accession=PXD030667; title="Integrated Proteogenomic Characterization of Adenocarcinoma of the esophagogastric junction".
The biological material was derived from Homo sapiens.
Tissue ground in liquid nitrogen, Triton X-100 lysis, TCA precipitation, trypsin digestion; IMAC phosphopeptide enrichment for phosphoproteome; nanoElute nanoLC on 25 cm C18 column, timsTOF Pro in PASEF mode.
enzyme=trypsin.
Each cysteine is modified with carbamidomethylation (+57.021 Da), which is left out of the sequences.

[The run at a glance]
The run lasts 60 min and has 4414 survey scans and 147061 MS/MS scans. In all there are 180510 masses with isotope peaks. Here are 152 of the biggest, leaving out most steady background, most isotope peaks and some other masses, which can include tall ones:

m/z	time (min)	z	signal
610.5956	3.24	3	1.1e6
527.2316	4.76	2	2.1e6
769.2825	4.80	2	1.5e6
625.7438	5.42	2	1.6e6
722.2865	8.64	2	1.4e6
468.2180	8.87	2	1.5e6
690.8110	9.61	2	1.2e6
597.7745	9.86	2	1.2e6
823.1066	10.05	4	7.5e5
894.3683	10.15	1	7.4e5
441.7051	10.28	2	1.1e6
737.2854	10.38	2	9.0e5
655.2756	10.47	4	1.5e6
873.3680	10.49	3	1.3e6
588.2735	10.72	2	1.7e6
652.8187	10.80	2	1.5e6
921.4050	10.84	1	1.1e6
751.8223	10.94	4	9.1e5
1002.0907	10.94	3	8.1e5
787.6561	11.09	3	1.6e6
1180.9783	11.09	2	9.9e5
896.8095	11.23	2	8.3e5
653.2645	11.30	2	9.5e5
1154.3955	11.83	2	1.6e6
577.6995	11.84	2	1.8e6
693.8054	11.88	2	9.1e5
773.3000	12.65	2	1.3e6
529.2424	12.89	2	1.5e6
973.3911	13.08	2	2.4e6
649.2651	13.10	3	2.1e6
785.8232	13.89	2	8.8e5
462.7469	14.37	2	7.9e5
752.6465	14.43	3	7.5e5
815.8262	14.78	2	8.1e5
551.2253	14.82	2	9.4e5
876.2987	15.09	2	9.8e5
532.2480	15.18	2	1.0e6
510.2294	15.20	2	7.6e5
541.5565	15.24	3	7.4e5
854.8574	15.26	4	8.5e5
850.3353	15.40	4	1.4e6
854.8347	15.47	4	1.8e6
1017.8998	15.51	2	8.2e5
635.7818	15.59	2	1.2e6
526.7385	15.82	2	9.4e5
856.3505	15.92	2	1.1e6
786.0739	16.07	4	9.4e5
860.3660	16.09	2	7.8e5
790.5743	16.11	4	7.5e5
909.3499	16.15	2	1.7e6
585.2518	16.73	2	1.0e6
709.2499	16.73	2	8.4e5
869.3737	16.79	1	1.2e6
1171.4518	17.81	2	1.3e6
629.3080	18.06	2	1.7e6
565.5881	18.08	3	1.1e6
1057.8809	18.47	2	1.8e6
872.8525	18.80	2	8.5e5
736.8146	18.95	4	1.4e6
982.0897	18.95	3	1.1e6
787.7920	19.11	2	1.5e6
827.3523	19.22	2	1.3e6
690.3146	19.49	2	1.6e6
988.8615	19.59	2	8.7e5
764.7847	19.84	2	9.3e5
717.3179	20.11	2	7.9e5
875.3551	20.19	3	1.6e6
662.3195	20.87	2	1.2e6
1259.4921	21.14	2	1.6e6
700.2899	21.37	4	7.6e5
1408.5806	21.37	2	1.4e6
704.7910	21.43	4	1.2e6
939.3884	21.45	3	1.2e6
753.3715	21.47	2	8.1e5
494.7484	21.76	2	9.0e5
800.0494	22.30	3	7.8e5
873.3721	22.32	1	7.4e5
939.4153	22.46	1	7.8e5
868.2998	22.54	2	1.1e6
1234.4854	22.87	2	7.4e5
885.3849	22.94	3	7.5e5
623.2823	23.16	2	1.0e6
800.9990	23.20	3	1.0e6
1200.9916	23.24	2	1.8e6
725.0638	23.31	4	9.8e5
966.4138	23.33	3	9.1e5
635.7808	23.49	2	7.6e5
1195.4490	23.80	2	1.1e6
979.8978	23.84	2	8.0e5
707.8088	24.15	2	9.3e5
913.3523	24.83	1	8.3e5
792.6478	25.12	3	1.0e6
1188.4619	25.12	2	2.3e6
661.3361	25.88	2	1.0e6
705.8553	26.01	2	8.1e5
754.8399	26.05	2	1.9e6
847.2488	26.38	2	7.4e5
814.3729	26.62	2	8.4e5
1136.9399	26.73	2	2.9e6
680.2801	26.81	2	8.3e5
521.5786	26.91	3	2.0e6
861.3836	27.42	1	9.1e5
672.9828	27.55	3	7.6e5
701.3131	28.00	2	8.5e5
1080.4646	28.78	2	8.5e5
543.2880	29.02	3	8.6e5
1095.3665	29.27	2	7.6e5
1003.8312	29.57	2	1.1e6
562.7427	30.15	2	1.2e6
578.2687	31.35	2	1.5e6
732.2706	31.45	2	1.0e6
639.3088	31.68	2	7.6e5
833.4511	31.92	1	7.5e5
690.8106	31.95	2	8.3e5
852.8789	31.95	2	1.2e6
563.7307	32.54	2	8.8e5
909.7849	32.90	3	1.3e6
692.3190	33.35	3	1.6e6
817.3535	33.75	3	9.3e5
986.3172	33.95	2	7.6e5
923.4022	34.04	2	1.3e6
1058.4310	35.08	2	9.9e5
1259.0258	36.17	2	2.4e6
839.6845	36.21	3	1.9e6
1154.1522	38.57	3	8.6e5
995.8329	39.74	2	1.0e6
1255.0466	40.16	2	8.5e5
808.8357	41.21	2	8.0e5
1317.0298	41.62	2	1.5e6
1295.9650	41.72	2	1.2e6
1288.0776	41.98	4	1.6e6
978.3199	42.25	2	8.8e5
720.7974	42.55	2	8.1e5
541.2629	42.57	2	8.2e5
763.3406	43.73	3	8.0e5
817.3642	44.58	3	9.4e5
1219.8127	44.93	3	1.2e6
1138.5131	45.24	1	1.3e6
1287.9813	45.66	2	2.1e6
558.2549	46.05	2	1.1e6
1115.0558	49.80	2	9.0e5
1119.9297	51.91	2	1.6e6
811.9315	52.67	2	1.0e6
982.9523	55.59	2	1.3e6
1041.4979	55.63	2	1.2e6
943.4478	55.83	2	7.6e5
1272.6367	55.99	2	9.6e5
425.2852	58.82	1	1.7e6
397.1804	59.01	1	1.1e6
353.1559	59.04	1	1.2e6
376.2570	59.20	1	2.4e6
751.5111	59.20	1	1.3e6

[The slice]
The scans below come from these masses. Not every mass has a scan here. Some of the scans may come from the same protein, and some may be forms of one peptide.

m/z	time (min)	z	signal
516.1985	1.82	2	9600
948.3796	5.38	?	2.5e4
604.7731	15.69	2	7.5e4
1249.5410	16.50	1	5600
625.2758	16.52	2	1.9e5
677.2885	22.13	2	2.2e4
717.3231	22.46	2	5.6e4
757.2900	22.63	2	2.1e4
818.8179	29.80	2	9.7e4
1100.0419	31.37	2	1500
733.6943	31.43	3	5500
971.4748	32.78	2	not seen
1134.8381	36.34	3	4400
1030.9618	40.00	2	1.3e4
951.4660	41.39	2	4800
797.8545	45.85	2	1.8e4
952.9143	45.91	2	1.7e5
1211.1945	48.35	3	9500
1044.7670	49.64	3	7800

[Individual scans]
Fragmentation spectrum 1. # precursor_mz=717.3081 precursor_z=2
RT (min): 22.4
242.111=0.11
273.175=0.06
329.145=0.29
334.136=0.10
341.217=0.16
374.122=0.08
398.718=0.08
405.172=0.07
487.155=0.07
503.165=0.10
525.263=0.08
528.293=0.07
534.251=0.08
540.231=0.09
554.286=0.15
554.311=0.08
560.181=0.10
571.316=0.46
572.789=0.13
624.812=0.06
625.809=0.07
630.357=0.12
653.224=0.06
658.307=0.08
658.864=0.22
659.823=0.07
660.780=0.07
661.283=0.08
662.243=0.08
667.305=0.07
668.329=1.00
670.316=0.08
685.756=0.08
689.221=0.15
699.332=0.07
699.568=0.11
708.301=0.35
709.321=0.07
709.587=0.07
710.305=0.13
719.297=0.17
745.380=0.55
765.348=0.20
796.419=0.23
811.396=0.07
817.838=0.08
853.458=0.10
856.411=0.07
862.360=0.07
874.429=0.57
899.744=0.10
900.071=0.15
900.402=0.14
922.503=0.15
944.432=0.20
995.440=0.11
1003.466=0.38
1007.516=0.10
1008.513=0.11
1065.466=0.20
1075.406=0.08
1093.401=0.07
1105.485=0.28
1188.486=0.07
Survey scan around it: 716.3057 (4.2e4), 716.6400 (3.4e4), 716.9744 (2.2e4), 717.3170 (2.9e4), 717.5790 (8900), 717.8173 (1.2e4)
Assignments:
- y3 +PPK, 341.217
- y11, 1105.485
- b3 +SPG, 242.111
- b4 +S, 329.145
- b6 +PV, 525.263
- b12, 1093.401
- y9-H3PO4, 811.396
- y11-H3PO4, 1007.516
- y14-H3PO4++, 624.812
- b12-H3PO4, 995.440
- b12-H2O, 1075.406
- precursor-H3PO4++, 668.329
- precursor-H2O++, 708.301
- y11-H3PO4 iso1, 1008.513
Call: SPGSPVGEGTGS[Phospho]PPK
Confidence: 0.65
Alternative assignments: SPGSPVGEGT[Phospho]GSPPK, 0.25
From: Alpha-adducin (ADD1, P35611)

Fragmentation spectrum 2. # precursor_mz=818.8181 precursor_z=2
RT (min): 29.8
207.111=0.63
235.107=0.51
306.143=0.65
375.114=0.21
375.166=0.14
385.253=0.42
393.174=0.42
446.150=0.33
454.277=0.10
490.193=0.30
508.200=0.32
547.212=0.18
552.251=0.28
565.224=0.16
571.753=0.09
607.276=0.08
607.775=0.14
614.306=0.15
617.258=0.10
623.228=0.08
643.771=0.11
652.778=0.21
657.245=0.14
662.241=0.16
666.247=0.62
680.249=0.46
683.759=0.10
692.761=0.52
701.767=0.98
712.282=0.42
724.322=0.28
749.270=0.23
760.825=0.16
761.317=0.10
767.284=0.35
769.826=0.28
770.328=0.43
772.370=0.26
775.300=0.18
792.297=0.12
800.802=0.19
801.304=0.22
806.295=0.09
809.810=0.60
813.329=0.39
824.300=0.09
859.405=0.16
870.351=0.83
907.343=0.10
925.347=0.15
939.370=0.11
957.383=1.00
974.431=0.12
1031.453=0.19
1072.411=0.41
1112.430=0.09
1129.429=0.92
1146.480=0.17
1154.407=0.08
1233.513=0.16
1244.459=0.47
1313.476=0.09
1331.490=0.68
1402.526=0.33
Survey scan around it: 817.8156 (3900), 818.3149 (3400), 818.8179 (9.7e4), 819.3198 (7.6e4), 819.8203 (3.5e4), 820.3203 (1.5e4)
Assignments:
- y3 +PLR, 385.253
- y4 +S[Phospho], 552.251
- y5 +C, 712.282
- y6 +T, 813.329
- y7 +G, 870.351
- y8 +S, 957.383
- y9 +D, 1072.411
- y10 +G, 1129.429
- y11 +D, 1244.459
- y12 +S, 1331.490
- y12++, 666.247
- y13 +A, 1402.526
- y13++, 701.767
- y14++ +F, 775.300
- b2 +SF, 235.107
- b3 +A, 306.143
- b4 +S, 393.174
- b5 +D, 508.200
- b6 +G, 565.224
- b7 +D, 680.249
- b8 +S, 767.284
- b9 +G, 824.300
- b10 +T, 925.347
- y4-H3PO4, 454.277
- y5-H3PO4, 614.306
- y7-H3PO4, 772.370
- y8-H3PO4, 859.405
- y8-H2O, 939.370
- y9-H3PO4, 974.431
- y10-H3PO4, 1031.453
- y11-H3PO4, 1146.480
- y12-H3PO4, 1233.513
- y12-H2O, 1313.476
- y12-H3PO4++, 617.258
- y12-H2O++, 657.245
- y13-H3PO4++, 652.778
- y13-H2O++, 692.761
- b4-H2O, 375.166
- b5-H2O, 490.193
- b6-H2O, 547.212
- b7-H2O, 662.241
- b8-H2O, 749.270
- b9-H2O, 806.295
- b10-H2O, 907.343
- b12-H3PO4, 1154.407
- a2, 207.111
- precursor-H3PO4++, 769.826
- precursor-H2O++, 809.810
- internal SDGD, 375.114
- precursor-H3PO4++ iso1, 770.328
Call: SFASDGDSGTCS[Phospho]PLR
Confidence: 0.99
From: Alpha-adducin (ADD1, P35611)

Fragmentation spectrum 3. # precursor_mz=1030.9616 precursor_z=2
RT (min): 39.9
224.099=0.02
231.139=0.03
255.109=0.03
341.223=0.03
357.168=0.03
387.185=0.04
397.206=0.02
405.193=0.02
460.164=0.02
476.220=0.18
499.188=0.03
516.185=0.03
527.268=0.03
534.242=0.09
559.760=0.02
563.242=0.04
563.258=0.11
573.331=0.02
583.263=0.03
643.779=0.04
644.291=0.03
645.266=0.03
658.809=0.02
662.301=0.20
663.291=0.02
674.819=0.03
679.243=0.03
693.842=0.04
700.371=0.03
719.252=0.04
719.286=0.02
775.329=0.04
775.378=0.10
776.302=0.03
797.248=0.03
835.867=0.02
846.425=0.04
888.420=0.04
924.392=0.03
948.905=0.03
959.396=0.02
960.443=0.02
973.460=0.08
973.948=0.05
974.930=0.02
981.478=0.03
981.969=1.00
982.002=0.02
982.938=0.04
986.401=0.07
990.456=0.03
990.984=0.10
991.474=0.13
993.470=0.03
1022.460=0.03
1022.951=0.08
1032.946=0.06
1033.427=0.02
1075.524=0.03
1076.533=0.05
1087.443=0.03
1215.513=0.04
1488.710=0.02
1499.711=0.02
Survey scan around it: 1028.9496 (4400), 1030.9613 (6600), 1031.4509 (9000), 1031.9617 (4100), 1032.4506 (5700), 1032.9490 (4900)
Assignments:
- y3 +EEK, 405.193
- y4 +E, 534.242
- y5 +Q, 662.301
- y6 +I, 775.378
- y7 +A, 846.425
- y9 +TQ, 1075.524
- b8, 986.401
- b9 +T, 1087.443
- b10 +Q, 1215.513
- b11++ +A, 643.779
- y3-H2O, 387.185
- y5-H2O, 644.291
- y5-NH3, 645.266
- b4-H3PO4, 476.220
- b5-H3PO4, 563.258
- b7-H3PO4, 775.329
- b8-H3PO4, 888.420
- b16-H2O++, 948.905
- precursor-H3PO4++, 981.969
- precursor-NH3++, 1022.460
Call: RSYS[Phospho]SPDITQAIQEEEK
Confidence: 0.50
Alternative assignments: RSYSS[Phospho]PDITQAIQEEEK, 0.40; RS[Phospho]YSSPDITQAIQEEEK, 0.05
From: Ubiquitin carboxyl-terminal hydrolase 8 (USP8, P40818)

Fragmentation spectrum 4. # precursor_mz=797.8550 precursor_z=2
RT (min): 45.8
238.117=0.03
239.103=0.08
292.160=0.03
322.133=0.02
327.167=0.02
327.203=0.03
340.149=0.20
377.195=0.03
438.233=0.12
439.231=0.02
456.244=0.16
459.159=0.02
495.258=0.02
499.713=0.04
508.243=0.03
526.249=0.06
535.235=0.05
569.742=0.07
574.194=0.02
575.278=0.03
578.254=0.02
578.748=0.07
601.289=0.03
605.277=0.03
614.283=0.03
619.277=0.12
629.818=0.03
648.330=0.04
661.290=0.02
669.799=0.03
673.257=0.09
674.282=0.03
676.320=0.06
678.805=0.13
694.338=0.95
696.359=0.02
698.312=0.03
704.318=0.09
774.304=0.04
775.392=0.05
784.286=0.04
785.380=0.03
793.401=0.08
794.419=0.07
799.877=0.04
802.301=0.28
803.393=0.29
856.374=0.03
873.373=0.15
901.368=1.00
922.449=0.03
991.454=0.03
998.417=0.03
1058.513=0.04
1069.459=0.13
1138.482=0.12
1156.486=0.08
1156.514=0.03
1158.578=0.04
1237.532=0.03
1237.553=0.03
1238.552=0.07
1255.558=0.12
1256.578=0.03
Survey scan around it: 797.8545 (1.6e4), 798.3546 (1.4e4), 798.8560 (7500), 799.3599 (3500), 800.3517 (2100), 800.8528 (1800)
Assignments:
- y2 +GY, 239.103
- y3 +T, 340.149
- y5 +SV, 526.249
- y7 +PA, 694.338
- y8 +V, 793.401
- y9 +E, 922.449
- b3 +KYS[Phospho], 459.159
- b4 +D, 574.194
- b5 +V, 673.257
- b6 +E, 802.301
- b7 +V, 901.368
- b8 +P, 998.417
- b8++, 499.713
- b9 +A, 1069.459
- b9++, 535.235
- b10 +S, 1156.486
- b10++, 578.748
- b11 +V, 1255.558
- b12++ +T, 678.805
- y5-H2O, 508.243
- y8-H2O, 775.392
- b5-H3PO4, 575.278
- b6-H3PO4, 704.318
- b6-H2O, 784.286
- b7-H3PO4, 803.393
- b10-H3PO4, 1058.513
- b10-H2O, 1138.482
- b10-H2O++, 569.742
- b11-H2O, 1237.553
- b11-H2O++, 619.277
- b12-H3PO4++, 629.818
- b12-H2O++, 669.799
- b13-H2O++, 698.312
- a6, 774.304
- a7, 873.373
- internal PASVT, 456.244
Call: KYS[Phospho]DVEVPASVTGY
Confidence: 0.99
From: Alpha-adducin (ADD1, P35611)

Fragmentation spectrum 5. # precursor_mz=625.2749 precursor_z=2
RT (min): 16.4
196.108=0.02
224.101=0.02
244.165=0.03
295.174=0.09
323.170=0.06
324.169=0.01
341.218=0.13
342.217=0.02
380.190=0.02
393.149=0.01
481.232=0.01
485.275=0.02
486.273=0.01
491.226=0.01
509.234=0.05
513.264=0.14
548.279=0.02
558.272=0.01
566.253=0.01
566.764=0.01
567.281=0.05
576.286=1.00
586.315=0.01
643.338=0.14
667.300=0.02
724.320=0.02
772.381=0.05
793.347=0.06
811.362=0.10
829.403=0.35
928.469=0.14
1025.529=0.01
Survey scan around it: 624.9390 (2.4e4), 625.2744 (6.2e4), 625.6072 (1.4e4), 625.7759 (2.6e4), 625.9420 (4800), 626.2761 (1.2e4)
Assignments:
- y2 +PK, 244.165
- y3 +P, 341.218
- y5 +GS, 485.275
- y6 +T, 586.315
- y7 +G, 643.338
- y8 +E, 772.381
- y9 +G, 829.403
- y10 +V, 928.469
- y11 +P, 1025.529
- y11++, 513.264
- b3-H3PO4, 224.101
- b4-H3PO4, 323.170
- b5-H3PO4, 380.190
- b6-H3PO4, 509.234
- b7-H3PO4, 566.253
- b8-H3PO4, 667.300
- b9-H3PO4, 724.320
- b10-H3PO4, 811.362
- precursor-H3PO4++, 576.286
Call: GS[Phospho]PVGEGTGSPPK
Confidence: 0.99
From: Alpha-adducin (ADD1, P35611)

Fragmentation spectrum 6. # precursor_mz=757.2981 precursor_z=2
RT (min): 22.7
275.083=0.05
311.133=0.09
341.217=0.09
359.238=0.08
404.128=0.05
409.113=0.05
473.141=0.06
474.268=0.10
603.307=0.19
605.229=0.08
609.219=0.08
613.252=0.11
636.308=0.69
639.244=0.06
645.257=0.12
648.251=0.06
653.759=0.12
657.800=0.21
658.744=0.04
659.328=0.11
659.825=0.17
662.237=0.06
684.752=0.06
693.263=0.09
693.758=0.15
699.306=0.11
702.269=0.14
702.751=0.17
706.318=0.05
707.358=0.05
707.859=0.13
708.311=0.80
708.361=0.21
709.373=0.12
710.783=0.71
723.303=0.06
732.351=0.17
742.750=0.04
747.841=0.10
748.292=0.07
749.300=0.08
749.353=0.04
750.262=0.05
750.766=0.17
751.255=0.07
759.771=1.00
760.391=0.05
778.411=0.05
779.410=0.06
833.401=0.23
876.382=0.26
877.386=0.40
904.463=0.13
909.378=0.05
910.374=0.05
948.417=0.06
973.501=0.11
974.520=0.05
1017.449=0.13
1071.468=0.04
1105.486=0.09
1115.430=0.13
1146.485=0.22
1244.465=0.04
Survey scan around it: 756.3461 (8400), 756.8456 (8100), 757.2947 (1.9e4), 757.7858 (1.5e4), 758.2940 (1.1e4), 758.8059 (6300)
Assignments:
- y3 +PPK, 341.217
- y7, 723.303
- y11, 1105.486
- b4, 409.113
- b6 +PV, 605.229
- b4-H3PO4, 311.133
- precursor-H3PO4++, 708.311
- precursor-H2O++, 748.292
Call: S[Phospho]PGSPVGEGTGS[Phospho]PPK
Confidence: 0.65
Alternative assignments: SPGS[Phospho]PVGEGTGS[Phospho]PPK, 0.15; S[Phospho]PGSPVGEGT[Phospho]GSPPK, 0.05
From: Alpha-adducin (ADD1, P35611)

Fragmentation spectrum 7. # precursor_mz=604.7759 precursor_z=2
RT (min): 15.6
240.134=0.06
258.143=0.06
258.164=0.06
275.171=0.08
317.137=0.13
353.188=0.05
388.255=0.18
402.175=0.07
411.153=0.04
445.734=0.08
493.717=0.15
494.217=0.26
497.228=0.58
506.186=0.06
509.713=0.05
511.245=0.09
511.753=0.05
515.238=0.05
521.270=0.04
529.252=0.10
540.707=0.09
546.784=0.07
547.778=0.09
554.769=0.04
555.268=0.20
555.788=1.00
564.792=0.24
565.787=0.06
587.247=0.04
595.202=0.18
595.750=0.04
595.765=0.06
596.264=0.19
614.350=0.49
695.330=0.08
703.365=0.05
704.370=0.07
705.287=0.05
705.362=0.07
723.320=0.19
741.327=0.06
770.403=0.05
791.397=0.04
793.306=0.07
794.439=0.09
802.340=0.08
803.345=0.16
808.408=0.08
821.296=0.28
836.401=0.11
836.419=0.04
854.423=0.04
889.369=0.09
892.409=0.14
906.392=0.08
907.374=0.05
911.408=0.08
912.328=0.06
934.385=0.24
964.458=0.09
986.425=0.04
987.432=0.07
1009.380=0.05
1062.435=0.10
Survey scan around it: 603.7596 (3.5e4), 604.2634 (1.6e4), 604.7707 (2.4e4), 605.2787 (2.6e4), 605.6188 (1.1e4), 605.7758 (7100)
Assignments:
- y2 +QK, 275.171
- y3 +I, 388.255
- y5 +PE, 614.350
- y7 +PT[Phospho], 892.409
- b2 +RC, 317.137
- b4 +PT[Phospho], 595.202
- b6 +PE, 821.296
- b6++, 411.153
- b7 +I, 934.385
- b8 +Q, 1062.435
- y2-NH3, 258.143
- y7-H3PO4, 794.439
- b4-H3PO4, 497.228
- b6-H3PO4, 723.320
- b7-H3PO4, 836.401
- b8-H3PO4, 964.458
- a6, 793.306
- a7, 906.392
- precursor-H3PO4++, 555.788
- precursor-H2O++, 595.765
- precursor-NH3++, 596.264
Call: RCPT[Phospho]PEIQK
Confidence: 0.99
From: Ubiquitin carboxyl-terminal hydrolase 8 (USP8, P40818)

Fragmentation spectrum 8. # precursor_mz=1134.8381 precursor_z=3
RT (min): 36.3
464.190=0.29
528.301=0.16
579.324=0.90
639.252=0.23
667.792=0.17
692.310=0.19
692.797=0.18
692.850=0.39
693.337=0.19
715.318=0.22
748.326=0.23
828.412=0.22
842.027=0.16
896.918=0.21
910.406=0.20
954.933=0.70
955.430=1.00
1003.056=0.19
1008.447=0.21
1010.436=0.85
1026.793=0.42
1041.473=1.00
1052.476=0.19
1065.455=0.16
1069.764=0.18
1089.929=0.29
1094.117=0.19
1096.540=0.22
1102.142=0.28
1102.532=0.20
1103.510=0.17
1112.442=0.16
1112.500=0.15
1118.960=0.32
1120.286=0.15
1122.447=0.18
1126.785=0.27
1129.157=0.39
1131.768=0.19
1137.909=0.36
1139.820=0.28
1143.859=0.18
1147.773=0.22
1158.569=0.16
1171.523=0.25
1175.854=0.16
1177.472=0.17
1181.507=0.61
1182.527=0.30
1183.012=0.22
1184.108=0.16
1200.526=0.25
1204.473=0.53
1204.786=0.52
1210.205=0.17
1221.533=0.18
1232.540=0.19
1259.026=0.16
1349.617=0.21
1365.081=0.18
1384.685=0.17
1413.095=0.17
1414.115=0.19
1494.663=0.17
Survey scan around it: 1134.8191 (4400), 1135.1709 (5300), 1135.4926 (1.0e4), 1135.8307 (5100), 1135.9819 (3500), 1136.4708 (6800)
Assignments:
- y5, 579.324
- y9, 1041.473
- y10 +A, 1112.500
- y13++ +PSS, 692.310
- y18++, 954.933
- b3 +YYH, 464.190
- b10, 1200.526
- b12 +MY, 1494.663
- b17++, 1010.436
- b21++, 1181.507
- b10-H2O, 1182.527
- b22-NH3++, 1221.533
- precursor-NH3+++, 1129.157
- y18++ iso1, 955.430
Call: YYHSPTNTVHMYPPEMAPSSAPPST[Phospho]PPTHK
Confidence: 0.40
Alternative assignments: YYHSPTNTVHMYPPEMAPSSAPPS[Phospho]TPPTHK, 0.15
From: Ubiquitin carboxyl-terminal hydrolase 8 (USP8, P40818), if the peptide is right

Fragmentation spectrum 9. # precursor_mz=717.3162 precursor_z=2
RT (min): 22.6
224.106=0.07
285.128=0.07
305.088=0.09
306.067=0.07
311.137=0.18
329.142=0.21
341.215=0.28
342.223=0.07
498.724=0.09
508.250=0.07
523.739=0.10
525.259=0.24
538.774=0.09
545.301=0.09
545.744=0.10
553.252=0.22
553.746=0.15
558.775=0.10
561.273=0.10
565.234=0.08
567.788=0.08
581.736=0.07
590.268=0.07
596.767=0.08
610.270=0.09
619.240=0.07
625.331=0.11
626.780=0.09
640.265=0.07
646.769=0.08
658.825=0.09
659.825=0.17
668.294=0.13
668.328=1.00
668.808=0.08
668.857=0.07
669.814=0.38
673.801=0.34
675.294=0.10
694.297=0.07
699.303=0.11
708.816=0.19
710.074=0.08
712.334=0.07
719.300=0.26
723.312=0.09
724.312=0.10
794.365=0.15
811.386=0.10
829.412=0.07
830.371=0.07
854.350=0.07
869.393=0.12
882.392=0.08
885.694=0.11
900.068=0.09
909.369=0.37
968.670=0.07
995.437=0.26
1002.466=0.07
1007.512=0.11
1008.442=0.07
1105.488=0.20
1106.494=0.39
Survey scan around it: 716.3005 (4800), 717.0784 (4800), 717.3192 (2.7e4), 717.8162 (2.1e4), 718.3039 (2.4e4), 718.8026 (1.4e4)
Assignments:
- y3 +PPK, 341.215
- y5 +GS[Phospho], 565.234
- y7 +GT, 723.312
- y9 +GE, 909.369
- y10 +V, 1008.442
- y11 +P, 1105.488
- y11++, 553.252
- y12++ +S, 596.767
- y14++ +PG, 673.801
- b4, 329.142
- b6 +PV, 525.259
- b10, 869.393
- y7-H3PO4, 625.331
- y9-H3PO4, 811.386
- y11-H3PO4, 1007.512
- b3-H2O, 224.106
- b4-H2O, 311.137
- b12-H3PO4, 995.437
- precursor-H3PO4++, 668.328
- precursor-NH3++, 708.816
Call: SPGSPVGEGTGS[Phospho]PPK
Confidence: 0.98
From: Alpha-adducin (ADD1, P35611)

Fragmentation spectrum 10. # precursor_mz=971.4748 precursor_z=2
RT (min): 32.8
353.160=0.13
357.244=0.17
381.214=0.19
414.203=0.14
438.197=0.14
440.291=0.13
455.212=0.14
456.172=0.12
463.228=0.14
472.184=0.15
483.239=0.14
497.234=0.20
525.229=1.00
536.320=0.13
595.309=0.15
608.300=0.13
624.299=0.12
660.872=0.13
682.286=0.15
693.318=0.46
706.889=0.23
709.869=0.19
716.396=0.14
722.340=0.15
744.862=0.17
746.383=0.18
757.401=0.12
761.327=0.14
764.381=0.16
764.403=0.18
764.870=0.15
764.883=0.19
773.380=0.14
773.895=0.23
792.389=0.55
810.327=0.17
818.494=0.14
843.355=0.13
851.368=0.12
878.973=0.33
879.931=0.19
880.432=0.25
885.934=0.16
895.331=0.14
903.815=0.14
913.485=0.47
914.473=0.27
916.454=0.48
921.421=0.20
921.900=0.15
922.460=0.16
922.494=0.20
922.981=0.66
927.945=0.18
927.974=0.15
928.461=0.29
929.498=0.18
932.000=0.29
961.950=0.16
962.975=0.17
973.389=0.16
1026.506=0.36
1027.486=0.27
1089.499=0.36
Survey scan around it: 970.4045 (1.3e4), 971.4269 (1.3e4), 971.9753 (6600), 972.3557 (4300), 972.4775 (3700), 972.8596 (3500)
Assignments:
- y3 +PIK, 357.244
- y6 +PST[Phospho], 722.340
- y8 +PP, 916.454
- y14++, 773.380
- y17++ +PPD, 927.974
- b5, 525.229
- b7 +PA, 693.318
- b8 +V, 792.389
- b10 +PH, 1026.506
- y4-H3PO4, 440.291
- y14-H2O++, 764.381
- y14-NH3++, 764.883
- y17-H3PO4++, 878.973
- a5, 497.234
- precursor-H3PO4++, 922.494
- precursor-NH3++, 962.975
- internal PPDQ, 438.197
- internal PDQPAV, 608.300
Call: SPPDQPAVPHPPPST[Phospho]PIK
Confidence: 0.65
Alternative assignments: SPPDQPAVPHPPPS[Phospho]TPIK, 0.30
From: Alpha-adducin (ADD1, P35611)

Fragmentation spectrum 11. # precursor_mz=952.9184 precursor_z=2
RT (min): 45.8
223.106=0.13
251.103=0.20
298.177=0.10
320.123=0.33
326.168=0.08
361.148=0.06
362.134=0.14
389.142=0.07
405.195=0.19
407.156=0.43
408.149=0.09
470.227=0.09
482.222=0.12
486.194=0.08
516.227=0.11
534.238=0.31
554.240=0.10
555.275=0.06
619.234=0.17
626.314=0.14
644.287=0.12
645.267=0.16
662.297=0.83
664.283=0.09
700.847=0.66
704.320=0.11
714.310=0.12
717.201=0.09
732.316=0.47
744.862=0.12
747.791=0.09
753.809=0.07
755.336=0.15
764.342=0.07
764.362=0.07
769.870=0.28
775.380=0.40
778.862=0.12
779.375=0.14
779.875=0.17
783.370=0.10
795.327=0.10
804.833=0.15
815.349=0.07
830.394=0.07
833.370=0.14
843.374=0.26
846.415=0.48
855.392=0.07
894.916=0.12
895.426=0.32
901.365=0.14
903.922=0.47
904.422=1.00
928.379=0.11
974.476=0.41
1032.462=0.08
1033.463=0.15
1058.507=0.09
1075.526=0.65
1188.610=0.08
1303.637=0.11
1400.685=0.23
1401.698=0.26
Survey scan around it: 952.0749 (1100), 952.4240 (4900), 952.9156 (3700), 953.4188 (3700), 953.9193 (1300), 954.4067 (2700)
Assignments:
- y3 +EEK, 405.195
- y4 +E, 534.238
- y5 +Q, 662.297
- y6 +I, 775.380
- y7 +A, 846.415
- y8 +Q, 974.476
- y9 +T, 1075.526
- y10 +I, 1188.610
- y11 +D, 1303.637
- y12 +P, 1400.685
- y12++, 700.847
- b2 +SY, 251.103
- b6, 717.201
- y4-H2O, 516.227
- y5-H2O, 644.287
- y5-NH3, 645.267
- y9-NH3, 1058.507
- y14-H3PO4++, 778.862
- b3-H3PO4, 320.123
- b4-H3PO4, 407.156
- b6-H3PO4, 619.234
- b7-H3PO4, 732.316
- b8-H3PO4, 833.370
- b10-H3PO4, 1032.462
- a2, 223.106
- precursor-H3PO4++, 903.922
- internal PDI, 326.168
- internal PDITQ, 555.275
- internal PDITQA, 626.314
- precursor-H3PO4++ iso1, 904.422
- y12 iso1, 1401.698
Call: SYS[Phospho]SPDITQAIQEEEK
Confidence: 0.50
Alternative assignments: SYSS[Phospho]PDITQAIQEEEK, 0.45
From: Ubiquitin carboxyl-terminal hydrolase 8 (USP8, P40818)

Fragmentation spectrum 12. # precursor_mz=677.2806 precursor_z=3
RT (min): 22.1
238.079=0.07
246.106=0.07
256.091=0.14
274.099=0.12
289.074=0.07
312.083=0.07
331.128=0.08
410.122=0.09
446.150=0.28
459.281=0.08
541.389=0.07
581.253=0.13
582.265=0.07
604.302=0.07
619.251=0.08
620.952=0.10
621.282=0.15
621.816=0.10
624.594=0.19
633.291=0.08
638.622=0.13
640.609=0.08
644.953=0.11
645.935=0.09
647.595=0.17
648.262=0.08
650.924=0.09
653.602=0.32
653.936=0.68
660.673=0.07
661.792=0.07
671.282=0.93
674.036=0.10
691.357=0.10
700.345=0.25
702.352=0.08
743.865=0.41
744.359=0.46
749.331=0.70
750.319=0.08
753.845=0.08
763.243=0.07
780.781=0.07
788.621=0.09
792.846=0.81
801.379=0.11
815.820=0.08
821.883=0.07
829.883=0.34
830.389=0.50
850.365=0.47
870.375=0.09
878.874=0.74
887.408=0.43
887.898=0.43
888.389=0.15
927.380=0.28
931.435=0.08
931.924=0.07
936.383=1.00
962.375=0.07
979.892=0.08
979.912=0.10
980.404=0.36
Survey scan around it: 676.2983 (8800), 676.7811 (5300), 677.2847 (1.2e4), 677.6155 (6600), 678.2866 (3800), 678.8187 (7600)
Assignments:
- y12++, 749.331
- y13++ +S, 792.846
- y14++ +D, 850.365
- y15++ +G, 878.874
- y16++ +D, 936.383
- y16+++, 624.594
- y17++ +S, 979.912
- y17+++, 653.602
- b3 +ASD, 274.099
- b4 +G, 331.128
- b5 +D, 446.150
- y10-NH3++, 661.792
- y12-H3PO4++, 700.345
- y13-H3PO4++, 743.865
- y14-H3PO4++, 801.379
- y15-H3PO4++, 829.883
- y15-NH3++, 870.375
- y16-H3PO4++, 887.408
- y16-H2O++, 927.380
- b3-H2O, 256.091
- a3, 246.106
- precursor-H2O+++, 671.282
- y17+++ iso1, 653.936
- y15-H3PO4++ iso1, 830.389
Call: ASDGDSGTCSPLRHS[Phospho]FQK
Confidence: 0.45
Alternative assignments: ASDGDSGTCS[Phospho]PLRHSFQK, 0.40
From: Alpha-adducin (ADD1, P35611)

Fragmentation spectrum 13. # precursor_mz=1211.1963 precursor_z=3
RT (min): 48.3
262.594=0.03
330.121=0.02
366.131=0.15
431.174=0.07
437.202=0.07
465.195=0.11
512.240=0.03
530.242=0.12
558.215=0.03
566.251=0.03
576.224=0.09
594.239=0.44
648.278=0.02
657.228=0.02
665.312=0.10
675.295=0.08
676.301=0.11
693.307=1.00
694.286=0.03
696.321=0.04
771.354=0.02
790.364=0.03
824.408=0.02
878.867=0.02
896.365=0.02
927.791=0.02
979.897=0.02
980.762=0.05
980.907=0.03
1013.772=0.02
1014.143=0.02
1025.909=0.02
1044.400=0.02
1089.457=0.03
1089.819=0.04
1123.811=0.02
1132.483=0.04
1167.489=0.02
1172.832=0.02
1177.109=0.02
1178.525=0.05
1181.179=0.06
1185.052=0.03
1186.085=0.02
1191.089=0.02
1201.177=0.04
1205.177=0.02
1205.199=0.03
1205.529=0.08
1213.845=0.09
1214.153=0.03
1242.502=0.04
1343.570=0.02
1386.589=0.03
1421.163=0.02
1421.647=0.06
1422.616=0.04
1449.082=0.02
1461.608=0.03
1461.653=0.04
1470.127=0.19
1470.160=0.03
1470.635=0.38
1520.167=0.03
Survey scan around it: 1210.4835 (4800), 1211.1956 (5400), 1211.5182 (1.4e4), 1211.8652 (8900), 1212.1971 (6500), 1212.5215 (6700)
Assignments:
- y15++, 878.867
- y17++ +SD, 979.897
- y20++ +SFA, 1132.483
- y22++ +GY, 1242.502
- y27++, 1470.127
- b3 +YSD, 366.131
- b4 +V, 465.195
- b5 +E, 594.239
- b6 +V, 693.307
- b7 +P, 790.364
- y11-H2O, 1422.616
- y27-H3PO4++, 1421.163
- y27-NH3++, 1461.608
- b5-H2O, 576.224
- b6-H2O, 675.295
- a4, 437.202
- a6, 665.312
- precursor-H3PO4+++, 1178.525
- precursor-H2O+++, 1205.199
- precursor-NH3+++, 1205.529
- internal SDVE, 431.174
- y27++ iso1, 1470.635
Call: YSDVEVPASVTGYSFASDGDSGTCS[Phospho]PLRHSFQK
Confidence: 0.40
Alternative assignments: YSDVEVPASVTGYSFASDGDSGTCSPLRHS[Phospho]FQK, 0.35; YSDVEVPASVTGYSFASDGDS[Phospho]GTCSPLRHSFQK, 0.05
From: Alpha-adducin (ADD1, P35611), if the peptide is right

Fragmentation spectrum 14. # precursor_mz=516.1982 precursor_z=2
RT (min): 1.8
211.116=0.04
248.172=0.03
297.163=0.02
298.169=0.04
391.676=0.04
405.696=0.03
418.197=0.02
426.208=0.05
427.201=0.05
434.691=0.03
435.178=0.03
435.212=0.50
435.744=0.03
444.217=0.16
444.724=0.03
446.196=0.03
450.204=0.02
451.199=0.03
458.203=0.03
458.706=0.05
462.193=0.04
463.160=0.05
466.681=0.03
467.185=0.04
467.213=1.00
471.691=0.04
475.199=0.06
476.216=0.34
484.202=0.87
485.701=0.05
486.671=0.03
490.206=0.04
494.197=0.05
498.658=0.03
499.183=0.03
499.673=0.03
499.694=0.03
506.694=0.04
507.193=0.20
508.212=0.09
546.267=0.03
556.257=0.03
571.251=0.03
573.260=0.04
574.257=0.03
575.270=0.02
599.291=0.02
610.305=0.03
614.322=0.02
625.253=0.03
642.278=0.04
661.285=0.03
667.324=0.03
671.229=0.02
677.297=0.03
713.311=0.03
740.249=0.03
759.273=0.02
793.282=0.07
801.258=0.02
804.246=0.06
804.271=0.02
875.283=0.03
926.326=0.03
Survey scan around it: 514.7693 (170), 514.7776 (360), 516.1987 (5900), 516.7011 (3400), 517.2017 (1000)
Assignments:
- y4, 508.212
- y6 +S[Phospho]E, 804.271
- y4-CH4SO, 444.217
- y4-H2O, 490.206
- y5-CH4SO, 573.260
- b2-NH3, 211.116
- b3-H3PO4, 297.163
- b4-H3PO4, 426.208
- precursor-H3PO4++, 467.213
- precursor-CH4SO++, 484.202
- precursor-H2O++, 507.193
Call: ARS[Phospho]EEM[Oxidation]GR
Confidence: 0.90
From: Ubiquitin carboxyl-terminal hydrolase 8 (USP8, P40818)

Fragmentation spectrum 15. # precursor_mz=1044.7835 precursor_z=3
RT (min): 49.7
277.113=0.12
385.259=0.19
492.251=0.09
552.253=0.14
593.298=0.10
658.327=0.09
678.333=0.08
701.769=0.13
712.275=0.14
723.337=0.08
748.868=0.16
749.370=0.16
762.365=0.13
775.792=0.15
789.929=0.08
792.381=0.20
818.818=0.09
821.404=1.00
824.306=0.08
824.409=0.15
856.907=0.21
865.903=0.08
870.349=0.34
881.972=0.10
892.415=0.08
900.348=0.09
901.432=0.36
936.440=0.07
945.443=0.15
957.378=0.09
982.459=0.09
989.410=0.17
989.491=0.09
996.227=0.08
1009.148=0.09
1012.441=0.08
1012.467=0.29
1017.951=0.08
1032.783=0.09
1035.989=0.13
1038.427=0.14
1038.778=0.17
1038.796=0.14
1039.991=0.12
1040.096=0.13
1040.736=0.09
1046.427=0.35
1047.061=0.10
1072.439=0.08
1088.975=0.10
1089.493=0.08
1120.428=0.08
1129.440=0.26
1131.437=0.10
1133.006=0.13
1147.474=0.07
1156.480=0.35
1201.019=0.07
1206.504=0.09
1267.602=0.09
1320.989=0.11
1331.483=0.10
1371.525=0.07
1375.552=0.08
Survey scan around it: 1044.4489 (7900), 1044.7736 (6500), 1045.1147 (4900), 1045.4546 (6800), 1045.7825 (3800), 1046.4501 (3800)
Against scan 2, the neutral mass is about 1495.71 Da heavier. The peaks in common include that scan's y3, y4, y5, y7, y8, y10, y12 and y13++.
Assignments:
- y3 +PLR, 385.259
- y4 +S[Phospho], 552.253
- y5 +C, 712.275
- y7 +GT, 870.349
- y8 +S, 957.378
- y10 +GD, 1129.440
- y12 +SD, 1331.483
- y13++ +A, 701.769
- y15++ +SF, 818.818
- y16++ +Y, 900.348
- y20++, 1072.439
- y22++ +PA, 1156.480
- b5, 593.298
- b7 +EV, 821.404
- b9 +PA, 989.491
- b14++, 748.868
- b15++ +S, 792.381
- b16++ +F, 865.903
- b17++ +A, 901.432
- y22-H2O++, 1147.474
- b13-H2O++, 658.327
- b16-H2O++, 856.907
- b17-H2O++, 892.415
- b18-NH3++, 936.440
- precursor-H2O+++, 1038.778
- b14++ iso1, 749.370
Call: KYSDVEVPASVTGYSFASDGDSGTCS[Phospho]PLR
Confidence: 0.98
From: Alpha-adducin (ADD1, P35611)

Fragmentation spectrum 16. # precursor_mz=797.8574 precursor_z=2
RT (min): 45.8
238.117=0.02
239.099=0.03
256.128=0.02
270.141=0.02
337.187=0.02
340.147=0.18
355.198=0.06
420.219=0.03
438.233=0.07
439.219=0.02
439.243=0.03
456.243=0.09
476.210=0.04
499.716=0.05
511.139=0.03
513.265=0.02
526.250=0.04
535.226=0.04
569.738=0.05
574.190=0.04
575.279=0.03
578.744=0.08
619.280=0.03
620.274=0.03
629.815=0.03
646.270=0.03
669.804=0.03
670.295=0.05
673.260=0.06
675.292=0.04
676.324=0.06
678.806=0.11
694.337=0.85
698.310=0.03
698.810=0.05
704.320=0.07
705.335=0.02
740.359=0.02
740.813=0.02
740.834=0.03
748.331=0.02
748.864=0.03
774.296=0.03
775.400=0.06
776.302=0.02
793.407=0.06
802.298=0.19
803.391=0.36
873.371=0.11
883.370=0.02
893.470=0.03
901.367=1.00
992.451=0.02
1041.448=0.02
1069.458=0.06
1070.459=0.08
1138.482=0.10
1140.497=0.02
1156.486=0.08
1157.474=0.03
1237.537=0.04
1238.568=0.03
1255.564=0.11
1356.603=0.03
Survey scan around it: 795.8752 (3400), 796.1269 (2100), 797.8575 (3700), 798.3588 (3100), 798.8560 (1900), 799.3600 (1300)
Same precursor as scan 4 and at about the same time. Recurring here: scan 4's b10++, b11, b12++, y2, y3, y5, y7 and y8.
Assignments:
- y2 +GY, 239.099
- y3 +T, 340.147
- y4 +V, 439.219
- y5 +S, 526.250
- y7 +PA, 694.337
- y8 +V, 793.407
- b4, 574.190
- b5 +V, 673.260
- b6 +E, 802.298
- b7 +V, 901.367
- b8++ +P, 499.716
- b9 +A, 1069.458
- b9++, 535.226
- b10 +S, 1156.486
- b10++, 578.744
- b11 +V, 1255.564
- b12 +T, 1356.603
- b12++, 678.806
- y7-H2O, 676.324
- y8-H2O, 775.400
- b4-H3PO4, 476.210
- b5-H3PO4, 575.279
- b6-H3PO4, 704.320
- b7-H3PO4, 803.391
- b7-H2O, 883.370
- b10-H2O, 1138.482
- b10-H2O++, 569.738
- b11-H2O, 1237.537
- b11-H2O++, 619.280
- b12-H3PO4++, 629.815
- b12-H2O++, 669.804
- b12-NH3++, 670.295
- b13-H2O++, 698.310
- b13-NH3++, 698.810
- a7, 873.371
- precursor-H3PO4++, 748.864
- internal PAS-H2O, 238.117
- internal PAS, 256.128
- internal VPAS, 355.198
- internal PASVT, 456.243
- internal S[Phospho]DVE, 511.139
- internal PASVTG, 513.265
Call: KYS[Phospho]DVEVPASVTGY
Confidence: 0.99
From: Alpha-adducin (ADD1, P35611)

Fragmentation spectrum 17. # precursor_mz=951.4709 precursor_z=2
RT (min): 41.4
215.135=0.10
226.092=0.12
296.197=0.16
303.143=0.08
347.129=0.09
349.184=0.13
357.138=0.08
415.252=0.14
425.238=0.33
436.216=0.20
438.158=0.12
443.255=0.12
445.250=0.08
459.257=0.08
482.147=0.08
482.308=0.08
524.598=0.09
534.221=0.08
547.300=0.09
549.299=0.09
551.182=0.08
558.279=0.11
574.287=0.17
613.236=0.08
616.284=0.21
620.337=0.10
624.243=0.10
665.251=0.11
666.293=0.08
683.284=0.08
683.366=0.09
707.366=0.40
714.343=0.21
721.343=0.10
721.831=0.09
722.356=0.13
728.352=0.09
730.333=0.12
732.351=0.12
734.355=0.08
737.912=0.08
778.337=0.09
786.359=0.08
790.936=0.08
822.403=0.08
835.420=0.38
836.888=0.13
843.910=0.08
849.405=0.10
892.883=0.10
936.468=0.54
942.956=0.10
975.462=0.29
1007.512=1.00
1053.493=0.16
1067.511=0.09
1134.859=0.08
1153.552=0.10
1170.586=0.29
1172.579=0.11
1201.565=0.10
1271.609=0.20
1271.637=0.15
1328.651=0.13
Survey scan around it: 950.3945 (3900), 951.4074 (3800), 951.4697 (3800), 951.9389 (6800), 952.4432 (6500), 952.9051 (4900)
Assignments:
- y3 +SSR, 349.184
- y4 +S, 436.216
- y5 +L, 549.299
- y6 +A, 620.337
- y7 +S, 707.366
- y8 +Q, 835.420
- y9 +T, 936.468
- y10 +A, 1007.512
- y11 +Y, 1170.586
- y12 +T, 1271.609
- y13 +G, 1328.651
- y14++ +M, 730.333
- b4, 443.255
- b5 +M, 574.287
- b7 +GT, 732.351
- b10 +YAT, 1067.511
- y11-NH3, 1153.552
- y14-H2O++, 721.343
- y14-NH3++, 721.831
- y15-NH3++, 786.359
- y16-NH3++, 836.888
- b3-H2O, 296.197
- b4-H2O, 425.238
- b7-H2O, 714.343
- a4, 415.252
- precursor-NH3++, 942.956
Call: LVTEMGTYATQSALSSSR
Confidence: 0.90

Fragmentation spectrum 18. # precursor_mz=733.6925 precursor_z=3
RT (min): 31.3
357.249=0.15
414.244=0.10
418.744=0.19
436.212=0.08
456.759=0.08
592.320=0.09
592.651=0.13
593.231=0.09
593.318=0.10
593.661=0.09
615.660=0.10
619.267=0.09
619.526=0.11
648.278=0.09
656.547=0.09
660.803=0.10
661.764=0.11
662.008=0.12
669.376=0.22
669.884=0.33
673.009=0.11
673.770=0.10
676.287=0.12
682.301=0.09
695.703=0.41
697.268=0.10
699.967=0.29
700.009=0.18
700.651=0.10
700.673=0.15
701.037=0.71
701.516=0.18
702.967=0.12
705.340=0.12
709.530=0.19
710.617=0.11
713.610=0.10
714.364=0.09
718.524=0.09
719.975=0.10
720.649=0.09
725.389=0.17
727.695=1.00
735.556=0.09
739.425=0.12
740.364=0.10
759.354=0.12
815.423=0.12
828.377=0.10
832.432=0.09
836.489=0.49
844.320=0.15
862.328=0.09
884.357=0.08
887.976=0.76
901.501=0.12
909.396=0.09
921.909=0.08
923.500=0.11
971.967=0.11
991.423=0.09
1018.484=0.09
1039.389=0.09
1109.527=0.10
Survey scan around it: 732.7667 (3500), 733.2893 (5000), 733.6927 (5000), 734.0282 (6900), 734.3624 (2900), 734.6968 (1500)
Assignments:
- y3 +PIK, 357.249
- y7, 739.425
- y8 +P, 836.489
- y8++, 418.744
- y13++, 669.376
- y17++, 887.976
- y17+++, 592.320
- b7, 862.328
- b12++, 682.301
- b17++, 921.909
- b7-H2O, 844.320
- b19-NH3++, 1018.484
- precursor-H3PO4+++, 701.037
- precursor-H2O+++, 727.695
- y17+++ iso1, 592.651
- y13++ iso1, 669.884
Call: EKS[Phospho]PPDQPAVPHPPPSTPIK
Confidence: 0.90
From: Alpha-adducin (ADD1, P35611)

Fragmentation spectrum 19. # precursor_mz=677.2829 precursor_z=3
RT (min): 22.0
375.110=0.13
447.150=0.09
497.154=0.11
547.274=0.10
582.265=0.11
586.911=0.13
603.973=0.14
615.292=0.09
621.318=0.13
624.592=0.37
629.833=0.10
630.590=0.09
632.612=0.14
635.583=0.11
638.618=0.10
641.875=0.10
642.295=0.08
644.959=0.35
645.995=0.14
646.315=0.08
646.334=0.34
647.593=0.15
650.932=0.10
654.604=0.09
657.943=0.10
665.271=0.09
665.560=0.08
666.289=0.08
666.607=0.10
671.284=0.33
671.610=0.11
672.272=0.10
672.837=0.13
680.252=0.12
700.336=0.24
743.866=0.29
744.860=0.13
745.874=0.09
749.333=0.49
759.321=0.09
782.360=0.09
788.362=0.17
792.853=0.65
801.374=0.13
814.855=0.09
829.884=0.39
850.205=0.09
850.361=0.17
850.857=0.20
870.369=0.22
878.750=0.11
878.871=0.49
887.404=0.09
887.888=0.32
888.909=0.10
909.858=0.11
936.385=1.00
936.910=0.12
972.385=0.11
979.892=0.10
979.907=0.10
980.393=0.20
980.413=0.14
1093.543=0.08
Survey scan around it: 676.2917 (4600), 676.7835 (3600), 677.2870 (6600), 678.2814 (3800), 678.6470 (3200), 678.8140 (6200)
Assignments:
- y5, 646.334
- y12++, 749.333
- y13++ +S, 792.853
- y14++ +D, 850.361
- y15++ +G, 878.871
- y16++ +D, 936.385
- y16+++, 624.592
- y17++ +S, 979.907
- y12-H3PO4++, 700.336
- y13-H3PO4++, 743.866
- y14-H3PO4++, 801.374
- y15-H3PO4++, 829.884
- y16-H3PO4++, 887.404
- precursor-H2O+++, 671.284
- precursor-NH3+++, 671.610
- internal SDGD, 375.110
- y14++ iso1, 850.857
- y17++ iso1, 980.413
Call: ASDGDSGTCS[Phospho]PLRHSFQK
Confidence: 0.65
Alternative assignments: ASDGDSGTCSPLRHS[Phospho]FQK, 0.20
From: Alpha-adducin (ADD1, P35611)

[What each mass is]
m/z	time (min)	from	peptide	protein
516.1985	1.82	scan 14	ARS[Phospho]EEM[Oxidation]GR	USP8
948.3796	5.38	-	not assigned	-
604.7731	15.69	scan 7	RCPT[Phospho]PEIQK	USP8
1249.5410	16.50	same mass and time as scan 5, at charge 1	GS[Phospho]PVGEGTGSPPK	ADD1
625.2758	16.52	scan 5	GS[Phospho]PVGEGTGSPPK	ADD1
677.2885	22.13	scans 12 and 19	ASDGDSGTCS[Phospho]PLRHSFQK (site uncertain)	ADD1
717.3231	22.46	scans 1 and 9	SPGSPVGEGTGS[Phospho]PPK	ADD1
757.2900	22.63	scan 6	S[Phospho]PGSPVGEGTGS[Phospho]PPK (site uncertain)	ADD1
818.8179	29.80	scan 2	SFASDGDSGTCS[Phospho]PLR	ADD1
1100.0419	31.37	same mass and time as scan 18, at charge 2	EKS[Phospho]PPDQPAVPHPPPSTPIK	ADD1
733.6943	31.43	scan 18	EKS[Phospho]PPDQPAVPHPPPSTPIK	ADD1
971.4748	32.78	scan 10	SPPDQPAVPHPPPST[Phospho]PIK (site uncertain)	ADD1
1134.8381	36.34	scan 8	YYHSPTNTVHMYPPEMAPSSAPPST[Phospho]PPTHK (only a guess)	USP8, if the peptide is right
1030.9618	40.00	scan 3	RSYS[Phospho]SPDITQAIQEEEK (site uncertain)	USP8
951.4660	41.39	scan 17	LVTEMGTYATQSALSSSR	-
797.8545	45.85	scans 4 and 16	KYS[Phospho]DVEVPASVTGY	ADD1
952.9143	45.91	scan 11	SYS[Phospho]SPDITQAIQEEEK (site uncertain)	USP8
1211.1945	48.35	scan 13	YSDVEVPASVTGYSFASDGDSGTCS[Phospho]PLRHSFQK (only a guess)	ADD1, if the peptide is right
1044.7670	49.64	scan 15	KYSDVEVPASVTGYSFASDGDSGTCS[Phospho]PLR	ADD1

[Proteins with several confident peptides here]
- Scans 1, 2, 4, 5, 6, 9, 10, 12, 15, 16, 18 and 19: 8 peptides of Alpha-adducin (ADD1, P35611). These scans cover residues 355-369, 406-439 and 598-617 of its 737 residues. Scan 13 may belong here too.
- Scans 3, 7, 11 and 14: 4 peptides of Ubiquitin carboxyl-terminal hydrolase 8 (USP8, P40818). These scans cover residues 574-582, 639-646 and 715-731 of its 1118 residues. Scan 8 may belong here too.